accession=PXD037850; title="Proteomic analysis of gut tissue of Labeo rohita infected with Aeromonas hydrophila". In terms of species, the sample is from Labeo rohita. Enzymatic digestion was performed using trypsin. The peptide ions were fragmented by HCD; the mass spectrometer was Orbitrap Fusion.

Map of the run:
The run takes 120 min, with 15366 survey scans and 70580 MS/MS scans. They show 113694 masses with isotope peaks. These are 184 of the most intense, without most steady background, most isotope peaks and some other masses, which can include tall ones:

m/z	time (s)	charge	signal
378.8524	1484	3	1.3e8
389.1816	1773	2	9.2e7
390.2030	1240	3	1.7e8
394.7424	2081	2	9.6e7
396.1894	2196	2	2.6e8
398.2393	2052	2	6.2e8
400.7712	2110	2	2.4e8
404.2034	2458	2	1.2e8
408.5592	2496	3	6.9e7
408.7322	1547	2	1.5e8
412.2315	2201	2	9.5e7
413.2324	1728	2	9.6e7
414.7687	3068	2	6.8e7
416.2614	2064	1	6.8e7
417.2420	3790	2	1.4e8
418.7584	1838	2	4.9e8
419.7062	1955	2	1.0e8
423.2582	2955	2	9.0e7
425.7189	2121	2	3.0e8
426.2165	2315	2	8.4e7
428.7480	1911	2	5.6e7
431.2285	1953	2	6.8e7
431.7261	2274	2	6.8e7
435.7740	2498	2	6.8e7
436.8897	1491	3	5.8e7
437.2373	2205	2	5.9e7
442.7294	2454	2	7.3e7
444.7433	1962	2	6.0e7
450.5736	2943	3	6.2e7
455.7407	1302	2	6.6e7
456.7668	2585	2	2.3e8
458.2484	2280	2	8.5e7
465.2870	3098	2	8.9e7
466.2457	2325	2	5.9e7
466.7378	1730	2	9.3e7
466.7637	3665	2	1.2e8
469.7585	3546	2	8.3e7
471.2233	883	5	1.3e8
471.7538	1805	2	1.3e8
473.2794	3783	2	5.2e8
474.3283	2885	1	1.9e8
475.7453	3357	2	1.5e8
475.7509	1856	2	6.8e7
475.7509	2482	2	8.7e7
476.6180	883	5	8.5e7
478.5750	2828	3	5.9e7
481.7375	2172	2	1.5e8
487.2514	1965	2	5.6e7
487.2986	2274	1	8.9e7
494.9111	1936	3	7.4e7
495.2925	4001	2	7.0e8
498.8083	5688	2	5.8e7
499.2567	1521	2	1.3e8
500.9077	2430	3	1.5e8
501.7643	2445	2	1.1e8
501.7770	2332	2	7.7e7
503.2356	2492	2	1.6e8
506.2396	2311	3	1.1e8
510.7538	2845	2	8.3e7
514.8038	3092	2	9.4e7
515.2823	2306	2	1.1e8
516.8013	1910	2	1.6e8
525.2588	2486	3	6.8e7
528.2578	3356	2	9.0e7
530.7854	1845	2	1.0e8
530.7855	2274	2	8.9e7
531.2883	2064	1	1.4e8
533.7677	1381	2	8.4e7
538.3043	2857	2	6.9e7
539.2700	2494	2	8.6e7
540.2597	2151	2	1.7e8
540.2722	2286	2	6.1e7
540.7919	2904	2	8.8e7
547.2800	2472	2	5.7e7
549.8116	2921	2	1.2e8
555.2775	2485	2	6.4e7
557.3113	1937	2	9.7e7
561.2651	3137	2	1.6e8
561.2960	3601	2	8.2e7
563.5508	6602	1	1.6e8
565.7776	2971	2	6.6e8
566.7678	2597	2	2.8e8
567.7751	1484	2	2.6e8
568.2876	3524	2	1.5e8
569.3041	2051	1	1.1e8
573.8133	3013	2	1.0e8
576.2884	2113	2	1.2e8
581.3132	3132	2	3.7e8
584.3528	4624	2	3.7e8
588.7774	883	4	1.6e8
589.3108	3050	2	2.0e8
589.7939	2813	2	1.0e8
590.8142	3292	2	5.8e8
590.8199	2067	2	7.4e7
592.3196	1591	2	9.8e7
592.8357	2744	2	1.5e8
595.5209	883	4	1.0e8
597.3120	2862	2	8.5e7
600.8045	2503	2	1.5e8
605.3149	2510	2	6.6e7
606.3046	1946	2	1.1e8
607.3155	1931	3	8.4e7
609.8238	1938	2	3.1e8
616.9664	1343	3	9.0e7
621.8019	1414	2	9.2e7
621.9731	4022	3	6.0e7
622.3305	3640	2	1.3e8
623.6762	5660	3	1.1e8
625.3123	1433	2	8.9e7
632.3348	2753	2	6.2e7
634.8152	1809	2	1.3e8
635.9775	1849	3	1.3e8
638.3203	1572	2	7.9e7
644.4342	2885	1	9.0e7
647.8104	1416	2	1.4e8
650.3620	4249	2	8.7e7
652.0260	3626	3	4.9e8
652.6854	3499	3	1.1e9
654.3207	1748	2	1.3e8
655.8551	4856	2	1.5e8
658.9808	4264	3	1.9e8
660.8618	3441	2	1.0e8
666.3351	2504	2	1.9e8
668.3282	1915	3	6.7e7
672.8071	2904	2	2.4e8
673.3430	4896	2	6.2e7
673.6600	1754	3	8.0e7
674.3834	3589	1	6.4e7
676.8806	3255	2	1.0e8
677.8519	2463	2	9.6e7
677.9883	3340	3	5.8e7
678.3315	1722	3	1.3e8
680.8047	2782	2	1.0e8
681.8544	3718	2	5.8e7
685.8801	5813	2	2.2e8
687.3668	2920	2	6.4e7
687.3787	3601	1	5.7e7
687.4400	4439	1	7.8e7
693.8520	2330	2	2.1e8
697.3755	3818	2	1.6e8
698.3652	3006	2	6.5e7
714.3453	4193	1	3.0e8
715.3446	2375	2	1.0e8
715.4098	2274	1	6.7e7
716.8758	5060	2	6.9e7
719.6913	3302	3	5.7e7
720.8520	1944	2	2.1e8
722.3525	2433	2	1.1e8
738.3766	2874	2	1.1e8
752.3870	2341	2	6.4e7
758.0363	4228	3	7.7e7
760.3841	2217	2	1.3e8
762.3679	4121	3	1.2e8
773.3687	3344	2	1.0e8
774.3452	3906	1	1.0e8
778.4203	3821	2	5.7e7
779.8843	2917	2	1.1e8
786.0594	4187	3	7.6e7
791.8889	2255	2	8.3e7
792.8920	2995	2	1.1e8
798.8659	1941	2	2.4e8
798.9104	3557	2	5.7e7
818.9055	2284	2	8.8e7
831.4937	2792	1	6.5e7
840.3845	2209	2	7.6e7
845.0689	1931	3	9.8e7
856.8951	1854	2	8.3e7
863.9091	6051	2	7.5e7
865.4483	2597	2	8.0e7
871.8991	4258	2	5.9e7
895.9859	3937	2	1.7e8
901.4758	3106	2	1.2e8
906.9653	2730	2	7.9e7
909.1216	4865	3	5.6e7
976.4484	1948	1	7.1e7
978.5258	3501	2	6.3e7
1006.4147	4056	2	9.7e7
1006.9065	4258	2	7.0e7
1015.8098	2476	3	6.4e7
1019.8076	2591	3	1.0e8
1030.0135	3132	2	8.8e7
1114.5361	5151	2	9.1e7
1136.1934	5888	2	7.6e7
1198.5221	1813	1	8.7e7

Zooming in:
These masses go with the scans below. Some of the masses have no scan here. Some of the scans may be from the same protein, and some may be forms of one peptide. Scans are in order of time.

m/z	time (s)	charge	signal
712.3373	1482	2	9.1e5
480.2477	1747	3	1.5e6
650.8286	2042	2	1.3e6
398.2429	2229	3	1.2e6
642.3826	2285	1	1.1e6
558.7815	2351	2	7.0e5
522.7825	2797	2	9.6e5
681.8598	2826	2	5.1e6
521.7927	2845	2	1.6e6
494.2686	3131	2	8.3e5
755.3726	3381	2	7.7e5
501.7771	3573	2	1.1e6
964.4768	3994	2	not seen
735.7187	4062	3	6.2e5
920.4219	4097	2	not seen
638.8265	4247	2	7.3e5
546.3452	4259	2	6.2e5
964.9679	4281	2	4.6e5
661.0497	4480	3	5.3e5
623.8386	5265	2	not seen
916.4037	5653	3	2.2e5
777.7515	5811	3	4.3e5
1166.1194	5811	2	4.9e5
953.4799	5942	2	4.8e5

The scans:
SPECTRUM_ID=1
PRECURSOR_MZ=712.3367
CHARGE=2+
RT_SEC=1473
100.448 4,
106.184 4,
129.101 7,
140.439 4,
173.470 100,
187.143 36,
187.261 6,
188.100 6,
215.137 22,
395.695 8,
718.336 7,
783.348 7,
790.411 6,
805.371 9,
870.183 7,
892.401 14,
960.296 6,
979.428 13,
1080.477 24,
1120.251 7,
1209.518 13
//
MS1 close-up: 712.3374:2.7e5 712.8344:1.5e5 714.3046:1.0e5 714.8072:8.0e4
Peptide call: TLETSSSADQTQR [confident]
Protein: Laminin subunit beta-1-like protein (ROHU_033582, A0A498LCJ8)
Interpreted peaks: 187.143 = a2+; 215.137 = b2+; 718.336 = y6+; 805.371 = y7+; 892.401 = y8+; 979.428 = y9+; 1080.477 = y10+; 1209.518 = y11+

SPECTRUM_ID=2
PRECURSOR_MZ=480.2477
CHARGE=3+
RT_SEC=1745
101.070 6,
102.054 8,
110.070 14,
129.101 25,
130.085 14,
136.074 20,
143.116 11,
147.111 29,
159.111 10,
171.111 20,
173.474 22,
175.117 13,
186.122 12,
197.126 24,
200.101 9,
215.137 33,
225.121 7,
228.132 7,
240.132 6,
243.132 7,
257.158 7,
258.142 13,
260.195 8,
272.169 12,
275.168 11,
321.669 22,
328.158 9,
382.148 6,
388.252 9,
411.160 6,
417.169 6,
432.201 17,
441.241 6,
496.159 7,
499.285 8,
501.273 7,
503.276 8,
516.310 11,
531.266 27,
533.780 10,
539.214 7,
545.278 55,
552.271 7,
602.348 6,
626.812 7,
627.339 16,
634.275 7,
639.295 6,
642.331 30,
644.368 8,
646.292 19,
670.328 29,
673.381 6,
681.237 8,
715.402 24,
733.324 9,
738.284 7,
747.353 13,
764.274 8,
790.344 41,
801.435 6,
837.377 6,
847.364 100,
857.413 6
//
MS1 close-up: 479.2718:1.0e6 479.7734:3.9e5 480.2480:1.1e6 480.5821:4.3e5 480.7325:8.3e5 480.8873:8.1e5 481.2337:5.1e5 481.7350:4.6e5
Peptide call: VSADHQQAVENLK [confident]
Protein: Laminin subunit beta-1-like protein (ROHU_033582, A0A498LCJ8)
Interpreted peaks: 101.070 = Imm-Q; 102.054 = Imm-E; 110.070 = Imm-H; 129.101 = y1-H2O+; 130.085 = y1-NH3+; 147.111 = y1+; 159.111 = a2+; 240.132 = b3-H2O+; 258.142 = b3+; 260.195 = y2+; 503.276 = y4+; 533.780 = y9++; 602.348 = y5+; 626.812 = y11++; 670.328 = y12++; 673.381 = y6+; 801.435 = y7+; 837.377 = b8+
Likely interfering peptide: LGGSDVC[Carbamidomethyl]PR/2 at m/z 480.73, with 171.111 = b2+; 175.117 = y1+; 228.132 = b3+; 272.169 = y2+; 432.201 = y3+; 531.266 = y4+; 646.292 = y5+; 733.324 = y6+; 790.344 = y7+; 847.364 = y8+

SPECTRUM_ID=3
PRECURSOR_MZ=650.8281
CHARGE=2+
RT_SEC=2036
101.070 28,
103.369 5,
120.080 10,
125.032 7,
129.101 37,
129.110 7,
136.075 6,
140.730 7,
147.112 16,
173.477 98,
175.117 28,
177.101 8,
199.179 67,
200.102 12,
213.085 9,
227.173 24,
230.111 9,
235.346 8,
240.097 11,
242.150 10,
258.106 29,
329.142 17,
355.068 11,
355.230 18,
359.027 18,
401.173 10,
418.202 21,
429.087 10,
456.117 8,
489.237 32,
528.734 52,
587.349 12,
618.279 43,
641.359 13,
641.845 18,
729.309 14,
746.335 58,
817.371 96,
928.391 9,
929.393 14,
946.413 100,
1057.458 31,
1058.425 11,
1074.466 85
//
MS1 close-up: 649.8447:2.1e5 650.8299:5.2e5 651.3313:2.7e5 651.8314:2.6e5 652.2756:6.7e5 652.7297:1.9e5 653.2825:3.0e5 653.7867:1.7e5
Peptide call: LLQEAQEANER [confident]
Protein: Laminin subunit beta-1-like protein (ROHU_033582, A0A498LCJ8)
Interpreted peaks: 101.070 = Imm-Q; 175.117 = y1+; 199.179 = a2+; 200.102 = internal-AQ; 227.173 = b2+; 230.111 = internal-QE-CO; 240.097 = internal-QE-H2O; 242.150 = internal-LQ; 258.106 = internal-QE; 329.142 = internal-QEA; 355.230 = b3+; 401.173 = y3-NH3+; 418.202 = y3+; 489.237 = y4+; 528.734 = y9-H2O++; 618.279 = y5+; 729.309 = y6-NH3+; 746.335 = y6+; 817.371 = y7+; 929.393 = y8-NH3+; 946.413 = y8+; 1074.466 = y9+

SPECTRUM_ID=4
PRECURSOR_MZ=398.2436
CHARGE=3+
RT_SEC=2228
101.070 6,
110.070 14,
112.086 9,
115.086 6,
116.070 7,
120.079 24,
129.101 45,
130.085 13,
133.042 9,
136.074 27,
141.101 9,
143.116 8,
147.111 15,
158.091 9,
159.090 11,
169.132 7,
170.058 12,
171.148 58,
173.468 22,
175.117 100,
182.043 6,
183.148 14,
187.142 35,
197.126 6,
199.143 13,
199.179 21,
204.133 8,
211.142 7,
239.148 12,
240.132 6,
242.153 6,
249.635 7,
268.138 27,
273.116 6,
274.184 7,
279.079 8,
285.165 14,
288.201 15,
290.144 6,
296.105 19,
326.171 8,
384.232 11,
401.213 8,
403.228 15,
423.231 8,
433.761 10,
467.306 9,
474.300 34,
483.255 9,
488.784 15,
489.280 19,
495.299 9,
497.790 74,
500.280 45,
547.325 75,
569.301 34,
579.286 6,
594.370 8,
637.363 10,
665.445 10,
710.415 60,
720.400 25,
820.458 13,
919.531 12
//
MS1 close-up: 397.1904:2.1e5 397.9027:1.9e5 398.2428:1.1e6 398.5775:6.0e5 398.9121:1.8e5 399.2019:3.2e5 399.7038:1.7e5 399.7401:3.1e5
Peptide call: VVQRPLPLDR [confident]
Protein: Laminin subunit beta-1-like protein (ROHU_033582, A0A498LCJ8)
Interpreted peaks: 101.070 = Imm-Q; 112.086 = Imm-R-NH3; 158.091 = y1-NH3+; 171.148 = a2+; 175.117 = y1+; 183.148 = internal-PL-CO; 199.143 = b2+; 211.142 = internal-PL; 242.153 = b4++; 273.116 = y2-NH3+; 285.165 = internal-QR; 290.144 = y2+; 326.171 = internal-PLD; 384.232 = internal-VQR; 403.228 = y3+; 433.761 = y7++; 483.255 = y4-NH3+; 488.784 = y8-H2O++; 489.280 = y8-NH3++; 495.299 = internal-QRPL; 497.790 = y8++; 500.280 = y4+; 547.325 = y9++; 710.415 = y6+

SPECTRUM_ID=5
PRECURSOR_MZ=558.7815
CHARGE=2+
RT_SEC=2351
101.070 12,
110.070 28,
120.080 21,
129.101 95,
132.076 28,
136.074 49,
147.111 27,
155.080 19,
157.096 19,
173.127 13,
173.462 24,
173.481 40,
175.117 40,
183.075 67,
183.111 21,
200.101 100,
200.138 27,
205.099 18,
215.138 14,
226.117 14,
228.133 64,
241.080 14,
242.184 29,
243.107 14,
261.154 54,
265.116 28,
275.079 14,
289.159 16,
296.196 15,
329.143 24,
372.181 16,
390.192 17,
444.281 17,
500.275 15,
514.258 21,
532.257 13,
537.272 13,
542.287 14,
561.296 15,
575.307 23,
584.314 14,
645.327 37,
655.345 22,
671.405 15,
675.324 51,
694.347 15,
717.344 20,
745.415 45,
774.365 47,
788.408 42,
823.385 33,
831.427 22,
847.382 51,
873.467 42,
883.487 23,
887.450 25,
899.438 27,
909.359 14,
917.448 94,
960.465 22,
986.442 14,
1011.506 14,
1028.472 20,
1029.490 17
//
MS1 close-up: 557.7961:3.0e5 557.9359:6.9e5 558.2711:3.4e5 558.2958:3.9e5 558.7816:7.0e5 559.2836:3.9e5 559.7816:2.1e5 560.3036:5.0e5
Peptide call: AQELDGLENK [confident]
Protein: Laminin subunit beta-1-like protein (ROHU_033582, A0A498LCJ8)
Interpreted peaks: 101.070 = Imm-Q; 129.101 = y1-H2O+; 147.111 = y1+; 183.075 = b2-NH3+; 200.101 = b2+; 261.154 = y2+; 329.143 = b3+; 372.181 = y3-H2O+; 390.192 = y3+; 542.287 = y5-H2O+; 675.324 = y6+; 788.408 = y7+; 899.438 = y8-H2O+; 917.448 = y8+; 1028.472 = y9-NH3+

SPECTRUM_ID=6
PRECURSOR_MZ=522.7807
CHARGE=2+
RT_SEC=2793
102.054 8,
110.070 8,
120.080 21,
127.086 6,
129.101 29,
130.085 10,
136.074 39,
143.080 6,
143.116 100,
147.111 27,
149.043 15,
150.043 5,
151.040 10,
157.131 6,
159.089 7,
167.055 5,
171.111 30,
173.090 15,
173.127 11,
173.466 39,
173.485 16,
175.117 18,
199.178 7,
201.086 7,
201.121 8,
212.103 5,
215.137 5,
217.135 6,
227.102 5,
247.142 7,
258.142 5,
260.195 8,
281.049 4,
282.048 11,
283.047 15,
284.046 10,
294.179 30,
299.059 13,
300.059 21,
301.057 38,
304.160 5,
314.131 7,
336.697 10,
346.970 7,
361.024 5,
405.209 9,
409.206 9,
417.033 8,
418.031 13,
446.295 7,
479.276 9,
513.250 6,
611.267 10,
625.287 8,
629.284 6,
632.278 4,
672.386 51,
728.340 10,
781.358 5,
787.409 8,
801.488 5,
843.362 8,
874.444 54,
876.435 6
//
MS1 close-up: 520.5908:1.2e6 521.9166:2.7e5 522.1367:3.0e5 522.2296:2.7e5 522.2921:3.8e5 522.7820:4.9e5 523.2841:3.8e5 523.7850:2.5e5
Peptide call: AVSDPESLVK [confident]
Protein: Laminin subunit beta-1-like protein (ROHU_033582, A0A498LCJ8)
Interpreted peaks: 102.054 = Imm-E; 129.101 = y1-H2O+; 130.085 = y1-NH3+; 143.116 = a2+; 147.111 = y1+; 171.111 = b2+; 258.142 = b3+; 314.131 = internal-PES; 336.697 = y6++; 446.295 = y4+; 672.386 = y6+; 781.358 = b8-H2O+; 787.409 = y7+; 874.444 = y8+

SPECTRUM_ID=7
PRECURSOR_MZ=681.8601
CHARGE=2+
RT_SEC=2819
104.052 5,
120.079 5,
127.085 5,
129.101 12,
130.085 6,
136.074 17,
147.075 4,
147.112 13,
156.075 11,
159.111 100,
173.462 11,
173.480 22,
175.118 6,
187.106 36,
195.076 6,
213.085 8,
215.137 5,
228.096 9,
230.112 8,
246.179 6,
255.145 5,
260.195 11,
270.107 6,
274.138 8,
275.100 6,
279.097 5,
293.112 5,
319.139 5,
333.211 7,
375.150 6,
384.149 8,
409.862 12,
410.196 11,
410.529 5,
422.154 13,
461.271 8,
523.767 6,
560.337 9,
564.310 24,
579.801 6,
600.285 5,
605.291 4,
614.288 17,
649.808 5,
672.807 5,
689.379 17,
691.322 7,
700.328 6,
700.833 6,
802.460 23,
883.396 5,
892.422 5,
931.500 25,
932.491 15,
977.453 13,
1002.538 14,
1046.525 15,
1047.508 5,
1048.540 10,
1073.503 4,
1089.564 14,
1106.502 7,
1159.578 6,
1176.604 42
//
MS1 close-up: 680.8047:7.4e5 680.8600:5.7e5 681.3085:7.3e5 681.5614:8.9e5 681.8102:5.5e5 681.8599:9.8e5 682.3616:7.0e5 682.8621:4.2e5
Peptide call: SVSSAEIEVQSVK [confident]
Protein: Inter-alpha-trypsin inhibitor heavy chain H3 (H4Q32_023536, A0ABQ8MAG6)
Interpreted peaks: 129.101 = y1-H2O+; 130.085 = y1-NH3+; 147.112 = y1+; 159.111 = a2+; 187.106 = b2+; 246.179 = y2+; 274.138 = b3+; 333.211 = y3+; 375.150 = internal-SSAE; 461.271 = y4+; 560.337 = y5+; 579.801 = y11-H2O++; 689.379 = y6+; 802.460 = y7+; 931.500 = y8+; 1002.538 = y9+; 1089.564 = y10+; 1159.578 = y11-NH3+; 1176.604 = y11+

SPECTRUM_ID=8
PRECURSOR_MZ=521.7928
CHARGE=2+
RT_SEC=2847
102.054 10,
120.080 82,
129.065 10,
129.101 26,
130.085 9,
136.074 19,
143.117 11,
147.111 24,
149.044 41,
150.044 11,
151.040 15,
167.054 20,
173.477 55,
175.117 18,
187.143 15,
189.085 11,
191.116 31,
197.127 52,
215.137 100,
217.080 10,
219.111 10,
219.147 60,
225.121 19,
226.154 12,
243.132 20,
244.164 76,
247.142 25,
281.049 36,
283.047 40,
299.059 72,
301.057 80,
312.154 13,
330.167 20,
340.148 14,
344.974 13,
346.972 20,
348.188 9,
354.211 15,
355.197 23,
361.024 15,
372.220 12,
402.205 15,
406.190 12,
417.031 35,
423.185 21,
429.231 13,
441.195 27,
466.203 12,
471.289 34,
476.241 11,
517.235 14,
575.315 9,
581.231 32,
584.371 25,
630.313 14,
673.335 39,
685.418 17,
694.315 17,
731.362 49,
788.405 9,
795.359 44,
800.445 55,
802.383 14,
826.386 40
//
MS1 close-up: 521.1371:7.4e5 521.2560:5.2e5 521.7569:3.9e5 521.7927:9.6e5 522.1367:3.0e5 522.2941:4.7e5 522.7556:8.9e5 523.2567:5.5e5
Peptide call: EIDTLVQPK [confident]
Protein: Laminin subunit beta-1-like protein (ROHU_033582, A0A498LCJ8)
Interpreted peaks: 102.054 = a1+; 129.101 = y1-H2O+; 130.085 = y1-NH3+; 147.111 = y1+; 215.137 = a2+; 225.121 = b2-H2O+; 226.154 = y2-H2O+; 243.132 = b2+; 244.164 = y2+; 330.167 = a3+; 340.148 = b3-H2O+; 354.211 = y3-H2O+; 355.197 = y3-NH3+; 372.220 = y3+; 429.231 = internal-DTLV; 441.195 = b4-H2O+; 471.289 = y4+; 584.371 = y5+; 685.418 = y6+; 800.445 = y7+
Likely interfering peptide: VFTLDSGM[Oxidation]R/2 at m/z 521.26, with 175.117 = y1+; 247.142 = b2+; 348.188 = b3+; 466.203 = y4+; 581.231 = y5+; 694.315 = y6+; 795.359 = y7+

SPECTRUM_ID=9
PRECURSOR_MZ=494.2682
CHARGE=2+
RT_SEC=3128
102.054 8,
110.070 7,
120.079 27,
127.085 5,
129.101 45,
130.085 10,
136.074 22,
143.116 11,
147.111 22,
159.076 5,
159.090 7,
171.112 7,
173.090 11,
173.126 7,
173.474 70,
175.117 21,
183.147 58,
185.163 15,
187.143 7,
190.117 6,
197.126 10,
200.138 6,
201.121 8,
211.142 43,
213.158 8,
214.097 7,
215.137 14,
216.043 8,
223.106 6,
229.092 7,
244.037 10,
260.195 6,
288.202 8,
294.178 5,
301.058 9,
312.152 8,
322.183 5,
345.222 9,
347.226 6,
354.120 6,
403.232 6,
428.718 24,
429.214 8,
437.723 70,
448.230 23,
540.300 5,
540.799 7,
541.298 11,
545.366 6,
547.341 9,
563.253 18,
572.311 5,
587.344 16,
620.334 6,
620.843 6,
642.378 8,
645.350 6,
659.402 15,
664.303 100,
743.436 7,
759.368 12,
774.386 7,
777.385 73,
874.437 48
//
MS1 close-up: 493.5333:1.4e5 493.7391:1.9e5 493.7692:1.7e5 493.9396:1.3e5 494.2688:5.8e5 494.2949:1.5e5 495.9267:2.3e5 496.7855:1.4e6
Peptide call: IPLTDIC[Carbamidomethyl]R [confident]
Protein: Laminin subunit beta-1-like protein (ROHU_033582, A0A498LCJ8)
Interpreted peaks: 175.117 = y1+; 183.147 = a2+; 187.143 = internal-LT-CO; 197.126 = internal-LT-H2O; 211.142 = b2+; 215.137 = internal-LT; 428.718 = y7-H2O++; 437.723 = y7++; 448.230 = y3+; 540.300 = b5+; 563.253 = y4+; 664.303 = y5+; 759.368 = y6-H2O+; 777.385 = y6+; 874.437 = y7+

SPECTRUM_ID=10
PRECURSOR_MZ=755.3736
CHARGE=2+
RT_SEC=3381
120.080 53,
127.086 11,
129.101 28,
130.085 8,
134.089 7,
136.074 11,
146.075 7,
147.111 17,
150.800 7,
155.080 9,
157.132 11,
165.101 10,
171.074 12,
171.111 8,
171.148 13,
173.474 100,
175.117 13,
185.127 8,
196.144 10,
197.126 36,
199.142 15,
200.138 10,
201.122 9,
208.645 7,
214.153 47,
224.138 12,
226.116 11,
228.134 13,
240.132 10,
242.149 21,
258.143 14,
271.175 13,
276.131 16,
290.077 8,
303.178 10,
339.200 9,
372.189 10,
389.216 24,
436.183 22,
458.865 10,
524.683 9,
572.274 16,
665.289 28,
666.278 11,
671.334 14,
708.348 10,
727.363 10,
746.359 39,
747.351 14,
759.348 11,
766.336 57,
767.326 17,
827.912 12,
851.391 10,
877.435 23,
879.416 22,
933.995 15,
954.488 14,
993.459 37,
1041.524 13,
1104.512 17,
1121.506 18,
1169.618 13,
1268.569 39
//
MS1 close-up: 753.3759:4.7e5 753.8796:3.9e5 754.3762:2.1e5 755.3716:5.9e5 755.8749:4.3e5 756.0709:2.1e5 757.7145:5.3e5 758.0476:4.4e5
Peptide call: QLFQNLTTQC[Carbamidomethyl]EK [confident]
Protein: NAD(P)H-hydrate epimerase (APOA1BP, A0A498M809)
Interpreted peaks: 120.080 = Imm-F; 129.101 = y1-H2O+; 130.085 = y1-NH3+; 147.111 = y1+; 200.138 = internal-NL-CO; 214.153 = a2+; 224.138 = b2-H2O+; 228.134 = internal-NL; 242.149 = b2+; 258.143 = y2-H2O+; 276.131 = internal-FQ; 290.077 = internal-C[Carbamidomethyl]E; 372.189 = b3-NH3+; 389.216 = b3+; 436.183 = y3+; 665.289 = y5+; 727.363 = b6-NH3+; 746.359 = precursor-H2O++; 766.336 = y6+; 879.416 = y7+; 993.459 = y8+; 1121.506 = y9+; 1268.569 = y10+

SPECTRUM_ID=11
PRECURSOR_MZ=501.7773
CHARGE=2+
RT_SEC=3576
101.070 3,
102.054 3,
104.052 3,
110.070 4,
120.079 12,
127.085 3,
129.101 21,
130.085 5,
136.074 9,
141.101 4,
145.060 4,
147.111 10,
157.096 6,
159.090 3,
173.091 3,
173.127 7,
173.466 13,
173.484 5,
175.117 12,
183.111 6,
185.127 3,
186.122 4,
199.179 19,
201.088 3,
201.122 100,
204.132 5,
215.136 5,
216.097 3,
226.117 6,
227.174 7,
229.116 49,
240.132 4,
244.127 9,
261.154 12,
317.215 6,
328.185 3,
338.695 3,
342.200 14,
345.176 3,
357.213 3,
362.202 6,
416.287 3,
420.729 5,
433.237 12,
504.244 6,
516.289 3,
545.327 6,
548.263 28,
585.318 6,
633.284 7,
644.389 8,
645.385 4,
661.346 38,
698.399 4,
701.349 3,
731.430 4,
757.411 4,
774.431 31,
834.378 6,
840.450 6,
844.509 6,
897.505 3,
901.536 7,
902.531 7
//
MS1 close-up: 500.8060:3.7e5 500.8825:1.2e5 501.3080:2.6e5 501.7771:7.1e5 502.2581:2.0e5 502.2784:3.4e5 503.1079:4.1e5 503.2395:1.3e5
Peptide call: DLLLDATNK [confident]
Protein: Laminin subunit beta-1-like protein (ROHU_033582, A0A498LCJ8)
Interpreted peaks: 129.101 = y1-H2O+; 130.085 = y1-NH3+; 147.111 = y1+; 173.091 = internal-AT; 199.179 = internal-LL-CO; 201.122 = a2+; 216.097 = internal-TN; 227.174 = internal-LL; 229.116 = b2+; 244.127 = y2-NH3+; 261.154 = y2+; 342.200 = b3+; 345.176 = y3-NH3+; 362.202 = y3+; 433.237 = y4+; 548.263 = y5+; 661.346 = y6+; 757.411 = y7-NH3+; 774.431 = y7+

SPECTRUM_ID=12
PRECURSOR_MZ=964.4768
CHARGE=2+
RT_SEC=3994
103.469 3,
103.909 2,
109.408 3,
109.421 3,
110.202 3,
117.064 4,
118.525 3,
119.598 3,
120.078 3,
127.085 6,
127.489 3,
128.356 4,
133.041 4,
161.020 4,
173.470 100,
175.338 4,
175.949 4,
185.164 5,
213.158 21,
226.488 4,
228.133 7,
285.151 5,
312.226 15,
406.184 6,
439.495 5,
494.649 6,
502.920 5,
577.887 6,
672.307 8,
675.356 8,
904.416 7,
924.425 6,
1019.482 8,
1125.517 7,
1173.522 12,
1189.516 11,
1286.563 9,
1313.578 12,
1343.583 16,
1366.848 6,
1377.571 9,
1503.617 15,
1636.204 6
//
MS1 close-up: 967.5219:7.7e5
Peptide call: VLVIC[Carbamidomethyl]GPGNNGGDGLVC[Carbamidomethyl]AR [probable]
Protein: NAD(P)H-hydrate epimerase (APOA1BP, A0A498M809)
Interpreted peaks: 133.041 = Imm-C(cam); 185.164 = a2+; 213.158 = b2+; 312.226 = b3+; 406.184 = y3+; 672.307 = y14++; 675.356 = y6+; 904.416 = y9+; 1189.516 = y12+; 1286.563 = y13+; 1343.583 = y14+; 1503.617 = y15+

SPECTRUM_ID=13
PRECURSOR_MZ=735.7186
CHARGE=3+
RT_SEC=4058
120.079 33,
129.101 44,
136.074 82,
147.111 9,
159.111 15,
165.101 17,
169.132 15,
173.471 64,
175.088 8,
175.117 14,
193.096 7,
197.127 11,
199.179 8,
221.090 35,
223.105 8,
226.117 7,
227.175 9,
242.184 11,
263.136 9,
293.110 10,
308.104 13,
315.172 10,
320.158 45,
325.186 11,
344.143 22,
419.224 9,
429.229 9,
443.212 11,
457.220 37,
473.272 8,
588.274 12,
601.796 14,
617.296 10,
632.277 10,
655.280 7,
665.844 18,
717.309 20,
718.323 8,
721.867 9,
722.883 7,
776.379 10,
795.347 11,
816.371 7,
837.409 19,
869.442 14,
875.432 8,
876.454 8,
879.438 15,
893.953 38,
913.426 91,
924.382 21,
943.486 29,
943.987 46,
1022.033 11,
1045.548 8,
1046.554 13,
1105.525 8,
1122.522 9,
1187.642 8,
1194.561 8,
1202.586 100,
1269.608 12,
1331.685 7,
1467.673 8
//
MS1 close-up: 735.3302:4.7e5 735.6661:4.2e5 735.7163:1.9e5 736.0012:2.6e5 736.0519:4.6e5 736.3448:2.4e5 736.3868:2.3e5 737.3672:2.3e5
Peptide call: YGVVLDDIKPSSSEELQAVR [probable]
Protein: Coatomer subunit epsilon (H4Q32_003787, A0ABQ8MYS0)
Interpreted peaks: 136.074 = Imm-Y; 175.117 = y1+; 193.096 = a2+; 221.090 = b2+; 320.158 = b3+; 344.143 = internal-LDD; 419.224 = b4+; 443.212 = internal-VLDD; 601.796 = y11++; 665.844 = y12++; 837.409 = y15++; 875.432 = b8+; 893.953 = y16++; 943.486 = y17++; 943.987 = y17++ 13C; 1202.586 = y11+

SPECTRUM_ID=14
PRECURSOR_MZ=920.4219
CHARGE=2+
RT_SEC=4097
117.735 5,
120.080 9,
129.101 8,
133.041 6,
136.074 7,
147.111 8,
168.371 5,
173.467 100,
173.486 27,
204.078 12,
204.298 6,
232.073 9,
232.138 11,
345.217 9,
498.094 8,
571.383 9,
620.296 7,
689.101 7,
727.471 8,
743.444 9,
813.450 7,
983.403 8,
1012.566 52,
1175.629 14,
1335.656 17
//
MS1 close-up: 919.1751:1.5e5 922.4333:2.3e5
Peptide call: C[Carbamidomethyl]AEGSC[Carbamidomethyl]YPATGDLLIGR [probable]
Protein: a variant or close relative of Laminin subunit beta-1-like protein (ROHU_033582, A0A498LCJ8)
Interpreted peaks: 133.041 = a1+; 136.074 = Imm-Y; 204.078 = a2+; 232.073 = b2+; 232.138 = y2+; 345.217 = y3+; 571.383 = y5+; 1012.566 = y10+; 1175.629 = y11+; 1335.656 = y12+

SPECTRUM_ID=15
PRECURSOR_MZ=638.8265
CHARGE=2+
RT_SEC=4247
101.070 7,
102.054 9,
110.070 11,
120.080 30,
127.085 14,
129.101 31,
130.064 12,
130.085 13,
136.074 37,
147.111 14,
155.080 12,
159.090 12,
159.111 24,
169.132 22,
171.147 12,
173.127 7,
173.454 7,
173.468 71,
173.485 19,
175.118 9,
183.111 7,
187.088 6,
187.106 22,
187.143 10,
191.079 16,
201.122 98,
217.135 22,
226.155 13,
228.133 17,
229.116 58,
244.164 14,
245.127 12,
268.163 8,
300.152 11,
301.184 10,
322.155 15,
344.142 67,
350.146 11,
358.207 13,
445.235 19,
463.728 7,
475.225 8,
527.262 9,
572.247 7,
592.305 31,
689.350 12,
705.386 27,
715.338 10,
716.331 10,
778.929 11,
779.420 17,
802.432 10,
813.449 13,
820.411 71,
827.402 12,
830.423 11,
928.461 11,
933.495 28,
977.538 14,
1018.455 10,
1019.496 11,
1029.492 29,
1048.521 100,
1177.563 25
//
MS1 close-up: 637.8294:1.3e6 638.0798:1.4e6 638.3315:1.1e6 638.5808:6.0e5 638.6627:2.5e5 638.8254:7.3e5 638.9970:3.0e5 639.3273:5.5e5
Peptide call: VEDLDLFSGGPK [confident]
Protein: Laminin subunit beta-1-like protein (ROHU_033582, A0A498LCJ8)
Interpreted peaks: 102.054 = Imm-E; 120.080 = Imm-F; 127.085 = internal-GP-CO; 129.101 = y1-H2O+; 130.085 = y1-NH3+; 147.111 = y1+; 155.080 = internal-GP; 201.122 = a2+; 226.155 = y2-H2O+; 229.116 = b2+; 244.164 = y2+; 301.184 = y3+; 344.142 = b3+; 358.207 = y4+; 445.235 = y5+; 572.247 = b5+; 592.305 = y6+; 705.386 = y7+; 820.411 = y8+; 933.495 = y9+; 1048.521 = y10+; 1177.563 = y11+

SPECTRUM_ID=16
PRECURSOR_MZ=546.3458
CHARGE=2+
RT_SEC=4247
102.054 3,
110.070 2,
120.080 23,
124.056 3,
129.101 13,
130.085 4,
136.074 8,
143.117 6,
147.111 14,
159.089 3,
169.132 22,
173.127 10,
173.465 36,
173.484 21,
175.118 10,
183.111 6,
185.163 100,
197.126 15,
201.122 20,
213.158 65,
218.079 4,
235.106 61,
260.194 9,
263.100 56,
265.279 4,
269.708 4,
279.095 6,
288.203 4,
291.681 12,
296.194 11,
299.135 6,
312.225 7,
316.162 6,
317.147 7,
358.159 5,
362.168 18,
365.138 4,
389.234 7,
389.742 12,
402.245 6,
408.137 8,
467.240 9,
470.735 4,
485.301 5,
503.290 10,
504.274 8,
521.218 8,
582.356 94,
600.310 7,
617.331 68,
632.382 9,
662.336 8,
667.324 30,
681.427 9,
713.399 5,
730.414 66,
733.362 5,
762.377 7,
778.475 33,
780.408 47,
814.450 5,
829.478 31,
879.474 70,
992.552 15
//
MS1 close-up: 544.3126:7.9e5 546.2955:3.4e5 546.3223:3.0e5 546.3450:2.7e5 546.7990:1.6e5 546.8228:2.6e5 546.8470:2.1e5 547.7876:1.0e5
Peptide call: LSLPVPPGALK [confident]
Protein: Laminin subunit beta-1-like protein (ROHU_033582, A0A498LCJ8)
Interpreted peaks: 129.101 = y1-H2O+; 130.085 = y1-NH3+; 147.111 = y1+; 173.127 = a2+; 183.111 = b2-H2O+; 201.122 = b2+; 260.194 = y2+; 291.681 = y6++; 296.194 = b3-H2O+; 389.742 = y8++; 485.301 = y5+; 582.356 = y6+; 681.427 = y7+; 778.475 = y8+

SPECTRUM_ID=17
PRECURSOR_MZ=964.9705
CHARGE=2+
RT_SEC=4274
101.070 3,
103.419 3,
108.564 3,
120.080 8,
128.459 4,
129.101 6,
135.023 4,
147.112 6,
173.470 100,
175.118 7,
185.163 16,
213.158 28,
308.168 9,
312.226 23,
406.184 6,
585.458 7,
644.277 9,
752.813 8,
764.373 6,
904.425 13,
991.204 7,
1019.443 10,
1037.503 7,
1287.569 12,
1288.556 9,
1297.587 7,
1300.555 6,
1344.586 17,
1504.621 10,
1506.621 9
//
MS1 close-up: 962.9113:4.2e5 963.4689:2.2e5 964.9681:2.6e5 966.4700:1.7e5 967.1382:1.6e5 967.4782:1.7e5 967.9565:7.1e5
Compared with scan 12, this peptide measures about 0.99 Da heavier. The peaks in common include that scan's b2+, b3+, y3+ and y9+. Moved by the same mass: scan 12's y13+ to 1287.569, y14+ to 1344.586, y15+ to 1504.621.
Peptide call: VLVIC[Carbamidomethyl]GPGNN[Deamidated]GGDGLVC[Carbamidomethyl]AR [confident]
Protein: NAD(P)H-hydrate epimerase (APOA1BP, A0A498M809)
Interpreted peaks: 175.118 = y1+; 185.163 = a2+; 213.158 = b2+; 312.226 = b3+; 406.184 = y3+; 752.813 = y15++; 904.425 = y9+; 1019.443 = y10+; 1287.569 = y13+; 1344.586 = y14+; 1504.621 = y15+

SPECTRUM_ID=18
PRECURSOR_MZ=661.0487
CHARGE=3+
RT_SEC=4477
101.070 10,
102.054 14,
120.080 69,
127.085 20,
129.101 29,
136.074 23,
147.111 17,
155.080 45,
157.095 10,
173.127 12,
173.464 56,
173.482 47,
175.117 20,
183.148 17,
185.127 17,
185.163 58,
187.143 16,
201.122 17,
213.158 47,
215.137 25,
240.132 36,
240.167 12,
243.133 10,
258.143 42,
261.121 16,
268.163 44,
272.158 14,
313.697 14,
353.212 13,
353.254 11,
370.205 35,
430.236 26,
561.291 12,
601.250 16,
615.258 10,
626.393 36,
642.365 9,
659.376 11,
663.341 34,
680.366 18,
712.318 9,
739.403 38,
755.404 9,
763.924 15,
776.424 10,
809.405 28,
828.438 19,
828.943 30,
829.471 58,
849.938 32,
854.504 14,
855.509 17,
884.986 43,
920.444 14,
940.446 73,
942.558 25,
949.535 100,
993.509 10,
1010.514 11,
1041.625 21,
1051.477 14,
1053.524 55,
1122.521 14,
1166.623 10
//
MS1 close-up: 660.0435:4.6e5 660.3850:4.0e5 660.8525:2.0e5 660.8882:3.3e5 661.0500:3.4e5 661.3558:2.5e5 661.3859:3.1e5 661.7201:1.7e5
Peptide call: IVIENEELVLGLTKPASR [probable]
Protein: Twinfilin-1 (ROHU_003826, A0A498NTA0)
Interpreted peaks: 102.054 = Imm-E; 175.117 = y1+; 185.163 = a2+; 213.158 = b2+; 272.158 = internal-GLT; 430.236 = y4+; 659.376 = y6+; 755.404 = y14-NH3++; 763.924 = y14++; 828.438 = y15++; 828.943 = y15++ 13C; 829.471 = y8+; 884.986 = y16++; 942.558 = y9+; 1041.625 = y10+
Likely interfering peptide: GPIIMELQTYR/2 at m/z 660.85, with 155.080 = b2+; 268.163 = b3+; 680.366 = y5+; 809.405 = y6+; 940.446 = y7+; 1053.524 = y8+

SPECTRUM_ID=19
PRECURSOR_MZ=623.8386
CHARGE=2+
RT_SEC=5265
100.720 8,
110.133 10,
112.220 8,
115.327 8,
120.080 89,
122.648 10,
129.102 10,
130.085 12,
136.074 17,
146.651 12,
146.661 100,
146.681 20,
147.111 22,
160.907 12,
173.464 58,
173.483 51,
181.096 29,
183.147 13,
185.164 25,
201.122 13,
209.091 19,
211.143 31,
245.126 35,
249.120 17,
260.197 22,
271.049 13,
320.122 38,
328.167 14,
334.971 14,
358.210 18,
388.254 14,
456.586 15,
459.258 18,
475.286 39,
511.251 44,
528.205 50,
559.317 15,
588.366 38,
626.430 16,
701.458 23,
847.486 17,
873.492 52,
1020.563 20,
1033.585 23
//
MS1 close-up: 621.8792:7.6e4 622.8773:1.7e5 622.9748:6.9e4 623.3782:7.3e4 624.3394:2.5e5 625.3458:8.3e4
Peptide call: EPFGDILSQLK [confident]
Protein: NAD(P)H-hydrate epimerase (APOA1BP, A0A498M809)
Interpreted peaks: 120.080 = Imm-F; 129.102 = y1-H2O+; 130.085 = y1-NH3+; 147.111 = y1+; 209.091 = b2-H2O+; 260.197 = y2+; 320.122 = internal-FGD; 388.254 = y3+; 475.286 = y4+; 528.205 = b5-H2O+; 559.317 = y10++; 588.366 = y5+; 701.458 = y6+; 873.492 = y8+; 1020.563 = y9+

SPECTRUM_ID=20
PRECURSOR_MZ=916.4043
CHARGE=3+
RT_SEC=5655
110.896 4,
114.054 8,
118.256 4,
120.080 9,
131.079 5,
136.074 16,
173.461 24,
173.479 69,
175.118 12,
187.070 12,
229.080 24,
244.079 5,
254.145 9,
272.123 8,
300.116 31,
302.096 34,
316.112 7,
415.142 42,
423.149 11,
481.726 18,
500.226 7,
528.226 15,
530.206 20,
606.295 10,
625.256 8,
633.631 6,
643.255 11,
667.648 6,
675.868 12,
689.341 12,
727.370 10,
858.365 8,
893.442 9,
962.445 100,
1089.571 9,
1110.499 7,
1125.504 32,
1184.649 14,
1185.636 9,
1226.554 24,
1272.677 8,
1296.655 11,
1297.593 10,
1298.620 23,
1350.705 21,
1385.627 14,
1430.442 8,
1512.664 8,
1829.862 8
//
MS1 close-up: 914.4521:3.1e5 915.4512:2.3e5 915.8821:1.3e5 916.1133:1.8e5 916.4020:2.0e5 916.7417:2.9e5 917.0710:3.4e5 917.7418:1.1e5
Peptide call: [Acetyl]-ADADLDFTTGDAGASATYPMQC[Carbamidomethyl]SALR [confident]
Protein: Eukaryotic translation initiation factor 5A (ROHU_008715, A0A498MEW8)
Interpreted peaks: 114.054 = b1+; 120.080 = Imm-F; 136.074 = Imm-Y; 175.118 = y1+; 187.070 = internal-DA; 229.080 = b2+; 272.123 = a3+; 300.116 = b3+; 302.096 = internal-DAD; 415.142 = b4+; 481.726 = y8++; 528.226 = b5+; 606.295 = y5+; 643.255 = b6+; 962.445 = y8+; 1125.504 = y9+; 1226.554 = y10+; 1297.593 = y11+; 1512.664 = y14+

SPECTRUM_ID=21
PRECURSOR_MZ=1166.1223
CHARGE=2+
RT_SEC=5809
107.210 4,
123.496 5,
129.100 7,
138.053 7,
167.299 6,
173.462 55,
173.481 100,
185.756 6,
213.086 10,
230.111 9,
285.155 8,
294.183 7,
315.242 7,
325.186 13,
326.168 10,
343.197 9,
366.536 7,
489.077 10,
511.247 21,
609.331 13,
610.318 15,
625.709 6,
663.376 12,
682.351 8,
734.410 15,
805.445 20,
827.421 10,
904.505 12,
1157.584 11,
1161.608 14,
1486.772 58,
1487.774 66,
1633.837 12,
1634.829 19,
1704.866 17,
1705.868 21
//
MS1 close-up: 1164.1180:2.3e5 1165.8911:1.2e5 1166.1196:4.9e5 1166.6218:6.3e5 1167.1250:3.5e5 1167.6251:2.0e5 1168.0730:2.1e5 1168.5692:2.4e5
Peptide call: QTLQGVAFPLDGEAVAALQQFK [probable]
Protein: Twinfilin-1 (ROHU_003826, A0A498NTA0)
Interpreted peaks: 129.100 = y1-H2O+; 213.086 = b2-NH3+; 230.111 = b2+; 325.186 = b3-H2O+; 326.168 = b3-NH3+; 343.197 = b3+; 511.247 = b5-NH3+; 609.331 = b6-H2O+; 610.318 = b6-NH3+; 663.376 = y5+; 734.410 = y6+; 805.445 = y7+; 827.421 = b8-H2O+; 904.505 = y8+; 1157.584 = precursor-NH3++; 1161.608 = y11+; 1486.772 = y14+; 1487.774 = y14+ 13C; 1633.837 = y15+; 1634.829 = y15+ 13C; 1704.866 = y16+; 1705.868 = y16+ 13C

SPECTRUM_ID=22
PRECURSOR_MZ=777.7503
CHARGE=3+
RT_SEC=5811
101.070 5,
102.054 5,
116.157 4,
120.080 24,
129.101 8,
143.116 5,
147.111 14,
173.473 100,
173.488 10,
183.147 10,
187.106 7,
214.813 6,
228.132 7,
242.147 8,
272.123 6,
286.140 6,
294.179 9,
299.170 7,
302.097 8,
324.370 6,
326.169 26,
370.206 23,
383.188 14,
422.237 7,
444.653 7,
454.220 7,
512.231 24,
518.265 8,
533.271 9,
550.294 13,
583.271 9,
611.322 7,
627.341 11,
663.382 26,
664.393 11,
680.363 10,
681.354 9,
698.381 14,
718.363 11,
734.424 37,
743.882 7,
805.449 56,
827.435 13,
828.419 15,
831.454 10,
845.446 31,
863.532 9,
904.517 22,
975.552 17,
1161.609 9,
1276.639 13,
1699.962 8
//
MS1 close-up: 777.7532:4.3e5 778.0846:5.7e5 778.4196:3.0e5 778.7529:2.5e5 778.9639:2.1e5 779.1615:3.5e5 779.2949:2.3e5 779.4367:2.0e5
The same neutral mass as scan 21, in a different charge state and at about the same time. Recurring here: that scan's y5+, y6+, y7+, y8+ and y11+.
Peptide call: QTLQGVAFPLDGEAVAALQQFK [confident]
Protein: Twinfilin-1 (ROHU_003826, A0A498NTA0)
Interpreted peaks: 101.070 = a1+; 102.054 = Imm-E; 120.080 = Imm-F; 129.101 = y1-H2O+; 147.111 = y1+; 228.132 = internal-GVA; 242.147 = internal-LQ; 294.179 = y2+; 299.170 = internal-LQG; 302.097 = internal-DGE; 326.169 = b3-NH3+; 370.206 = internal-LQQ; 383.188 = internal-PLDG; 422.237 = y3+; 454.220 = b4-NH3+; 512.231 = internal-PLDGE; 533.271 = y4-NH3+; 550.294 = y4+; 583.271 = internal-PLDGEA; 627.341 = b6+; 663.382 = y5+; 680.363 = b7-H2O+; 681.354 = b7-NH3+; 698.381 = b7+; 734.424 = y6+; 743.882 = y14++; 805.449 = y7+; 827.435 = b8-H2O+; 828.419 = b8-NH3+; 845.446 = b8+; 904.517 = y8+; 975.552 = y9+; 1161.609 = y11+; 1276.639 = y12+

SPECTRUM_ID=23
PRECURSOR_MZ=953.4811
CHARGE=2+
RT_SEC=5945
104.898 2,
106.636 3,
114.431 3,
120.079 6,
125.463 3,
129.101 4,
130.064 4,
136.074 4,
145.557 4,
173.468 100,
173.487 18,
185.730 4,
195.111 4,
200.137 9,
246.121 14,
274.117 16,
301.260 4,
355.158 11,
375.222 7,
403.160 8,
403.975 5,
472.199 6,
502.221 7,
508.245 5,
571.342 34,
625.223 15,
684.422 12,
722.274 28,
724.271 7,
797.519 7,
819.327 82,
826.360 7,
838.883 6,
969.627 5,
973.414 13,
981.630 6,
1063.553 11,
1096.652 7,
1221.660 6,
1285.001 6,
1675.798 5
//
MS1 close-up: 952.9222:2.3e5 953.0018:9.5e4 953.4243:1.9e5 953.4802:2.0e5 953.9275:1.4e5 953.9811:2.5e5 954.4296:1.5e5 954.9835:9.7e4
Peptide call: SWEEDYDALLLPVLDK [confident]
Protein: Twinfilin-1 (ROHU_003826, A0A498NTA0)
Interpreted peaks: 129.101 = y1-H2O+; 136.074 = Imm-Y; 246.121 = a2+; 274.117 = b2+; 375.222 = y3+; 403.160 = b3+; 571.342 = y5+; 684.422 = y6+; 797.519 = y7+; 981.630 = y9+; 1096.652 = y10+

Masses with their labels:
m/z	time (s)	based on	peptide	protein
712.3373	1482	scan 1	TLETSSSADQTQR	Laminin subunit beta-1-like protein (A0A498LCJ8)
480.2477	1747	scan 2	VSADHQQAVENLK	Laminin subunit beta-1-like protein (A0A498LCJ8)
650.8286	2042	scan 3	LLQEAQEANER	Laminin subunit beta-1-like protein (A0A498LCJ8)
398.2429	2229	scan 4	VVQRPLPLDR	Laminin subunit beta-1-like protein (A0A498LCJ8)
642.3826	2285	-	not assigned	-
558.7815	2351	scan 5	AQELDGLENK	Laminin subunit beta-1-like protein (A0A498LCJ8)
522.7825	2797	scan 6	AVSDPESLVK	Laminin subunit beta-1-like protein (A0A498LCJ8)
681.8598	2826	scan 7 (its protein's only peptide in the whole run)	SVSSAEIEVQSVK	Inter-alpha-trypsin inhibitor heavy chain H3 (A0ABQ8MAG6) (rests on one peptide)
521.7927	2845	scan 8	EIDTLVQPK	Laminin subunit beta-1-like protein (A0A498LCJ8)
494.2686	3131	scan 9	IPLTDIC[Carbamidomethyl]R	Laminin subunit beta-1-like protein (A0A498LCJ8)
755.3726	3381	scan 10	QLFQNLTTQC[Carbamidomethyl]EK	APOA1BP
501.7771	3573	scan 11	DLLLDATNK	Laminin subunit beta-1-like protein (A0A498LCJ8)
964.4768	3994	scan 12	VLVIC[Carbamidomethyl]GPGNNGGDGLVC[Carbamidomethyl]AR	APOA1BP
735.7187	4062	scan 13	YGVVLDDIKPSSSEELQAVR	Coatomer subunit epsilon (A0ABQ8MYS0)
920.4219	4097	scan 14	C[Carbamidomethyl]AEGSC[Carbamidomethyl]YPATGDLLIGR	a variant or close relative of Laminin subunit beta-1-like protein (A0A498LCJ8)
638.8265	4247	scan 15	VEDLDLFSGGPK	Laminin subunit beta-1-like protein (A0A498LCJ8)
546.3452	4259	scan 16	LSLPVPPGALK	Laminin subunit beta-1-like protein (A0A498LCJ8)
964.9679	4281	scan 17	VLVIC[Carbamidomethyl]GPGNN[Deamidated]GGDGLVC[Carbamidomethyl]AR	APOA1BP
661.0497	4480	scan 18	IVIENEELVLGLTKPASR	Twinfilin-1 (A0A498NTA0)
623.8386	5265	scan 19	EPFGDILSQLK	APOA1BP
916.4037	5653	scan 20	[Acetyl]-ADADLDFTTGDAGASATYPMQC[Carbamidomethyl]SALR	Eukaryotic translation initiation factor 5A (A0A498MEW8)
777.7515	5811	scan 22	QTLQGVAFPLDGEAVAALQQFK	Twinfilin-1 (A0A498NTA0)
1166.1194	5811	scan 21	QTLQGVAFPLDGEAVAALQQFK	Twinfilin-1 (A0A498NTA0)
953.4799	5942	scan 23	SWEEDYDALLLPVLDK	Twinfilin-1 (A0A498NTA0)

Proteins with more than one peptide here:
- Scans 1, 2, 3, 4, 5, 6, 8, 9, 11, 14, 15 and 16: 12 peptides of Laminin subunit beta-1-like protein (ROHU_033582, A0A498LCJ8) or of its close relatives.
- Scans 10, 12, 17 and 19: 3 peptides of NAD(P)H-hydrate epimerase (APOA1BP, A0A498M809). These scans cover residues 106-124, 144-155 and 192-202 of its 282 residues.
- Scans 18, 21, 22 and 23: 3 peptides of Twinfilin-1 (ROHU_003826, A0A498NTA0). These scans cover residues 30-63 and 171-192 of its 348 residues.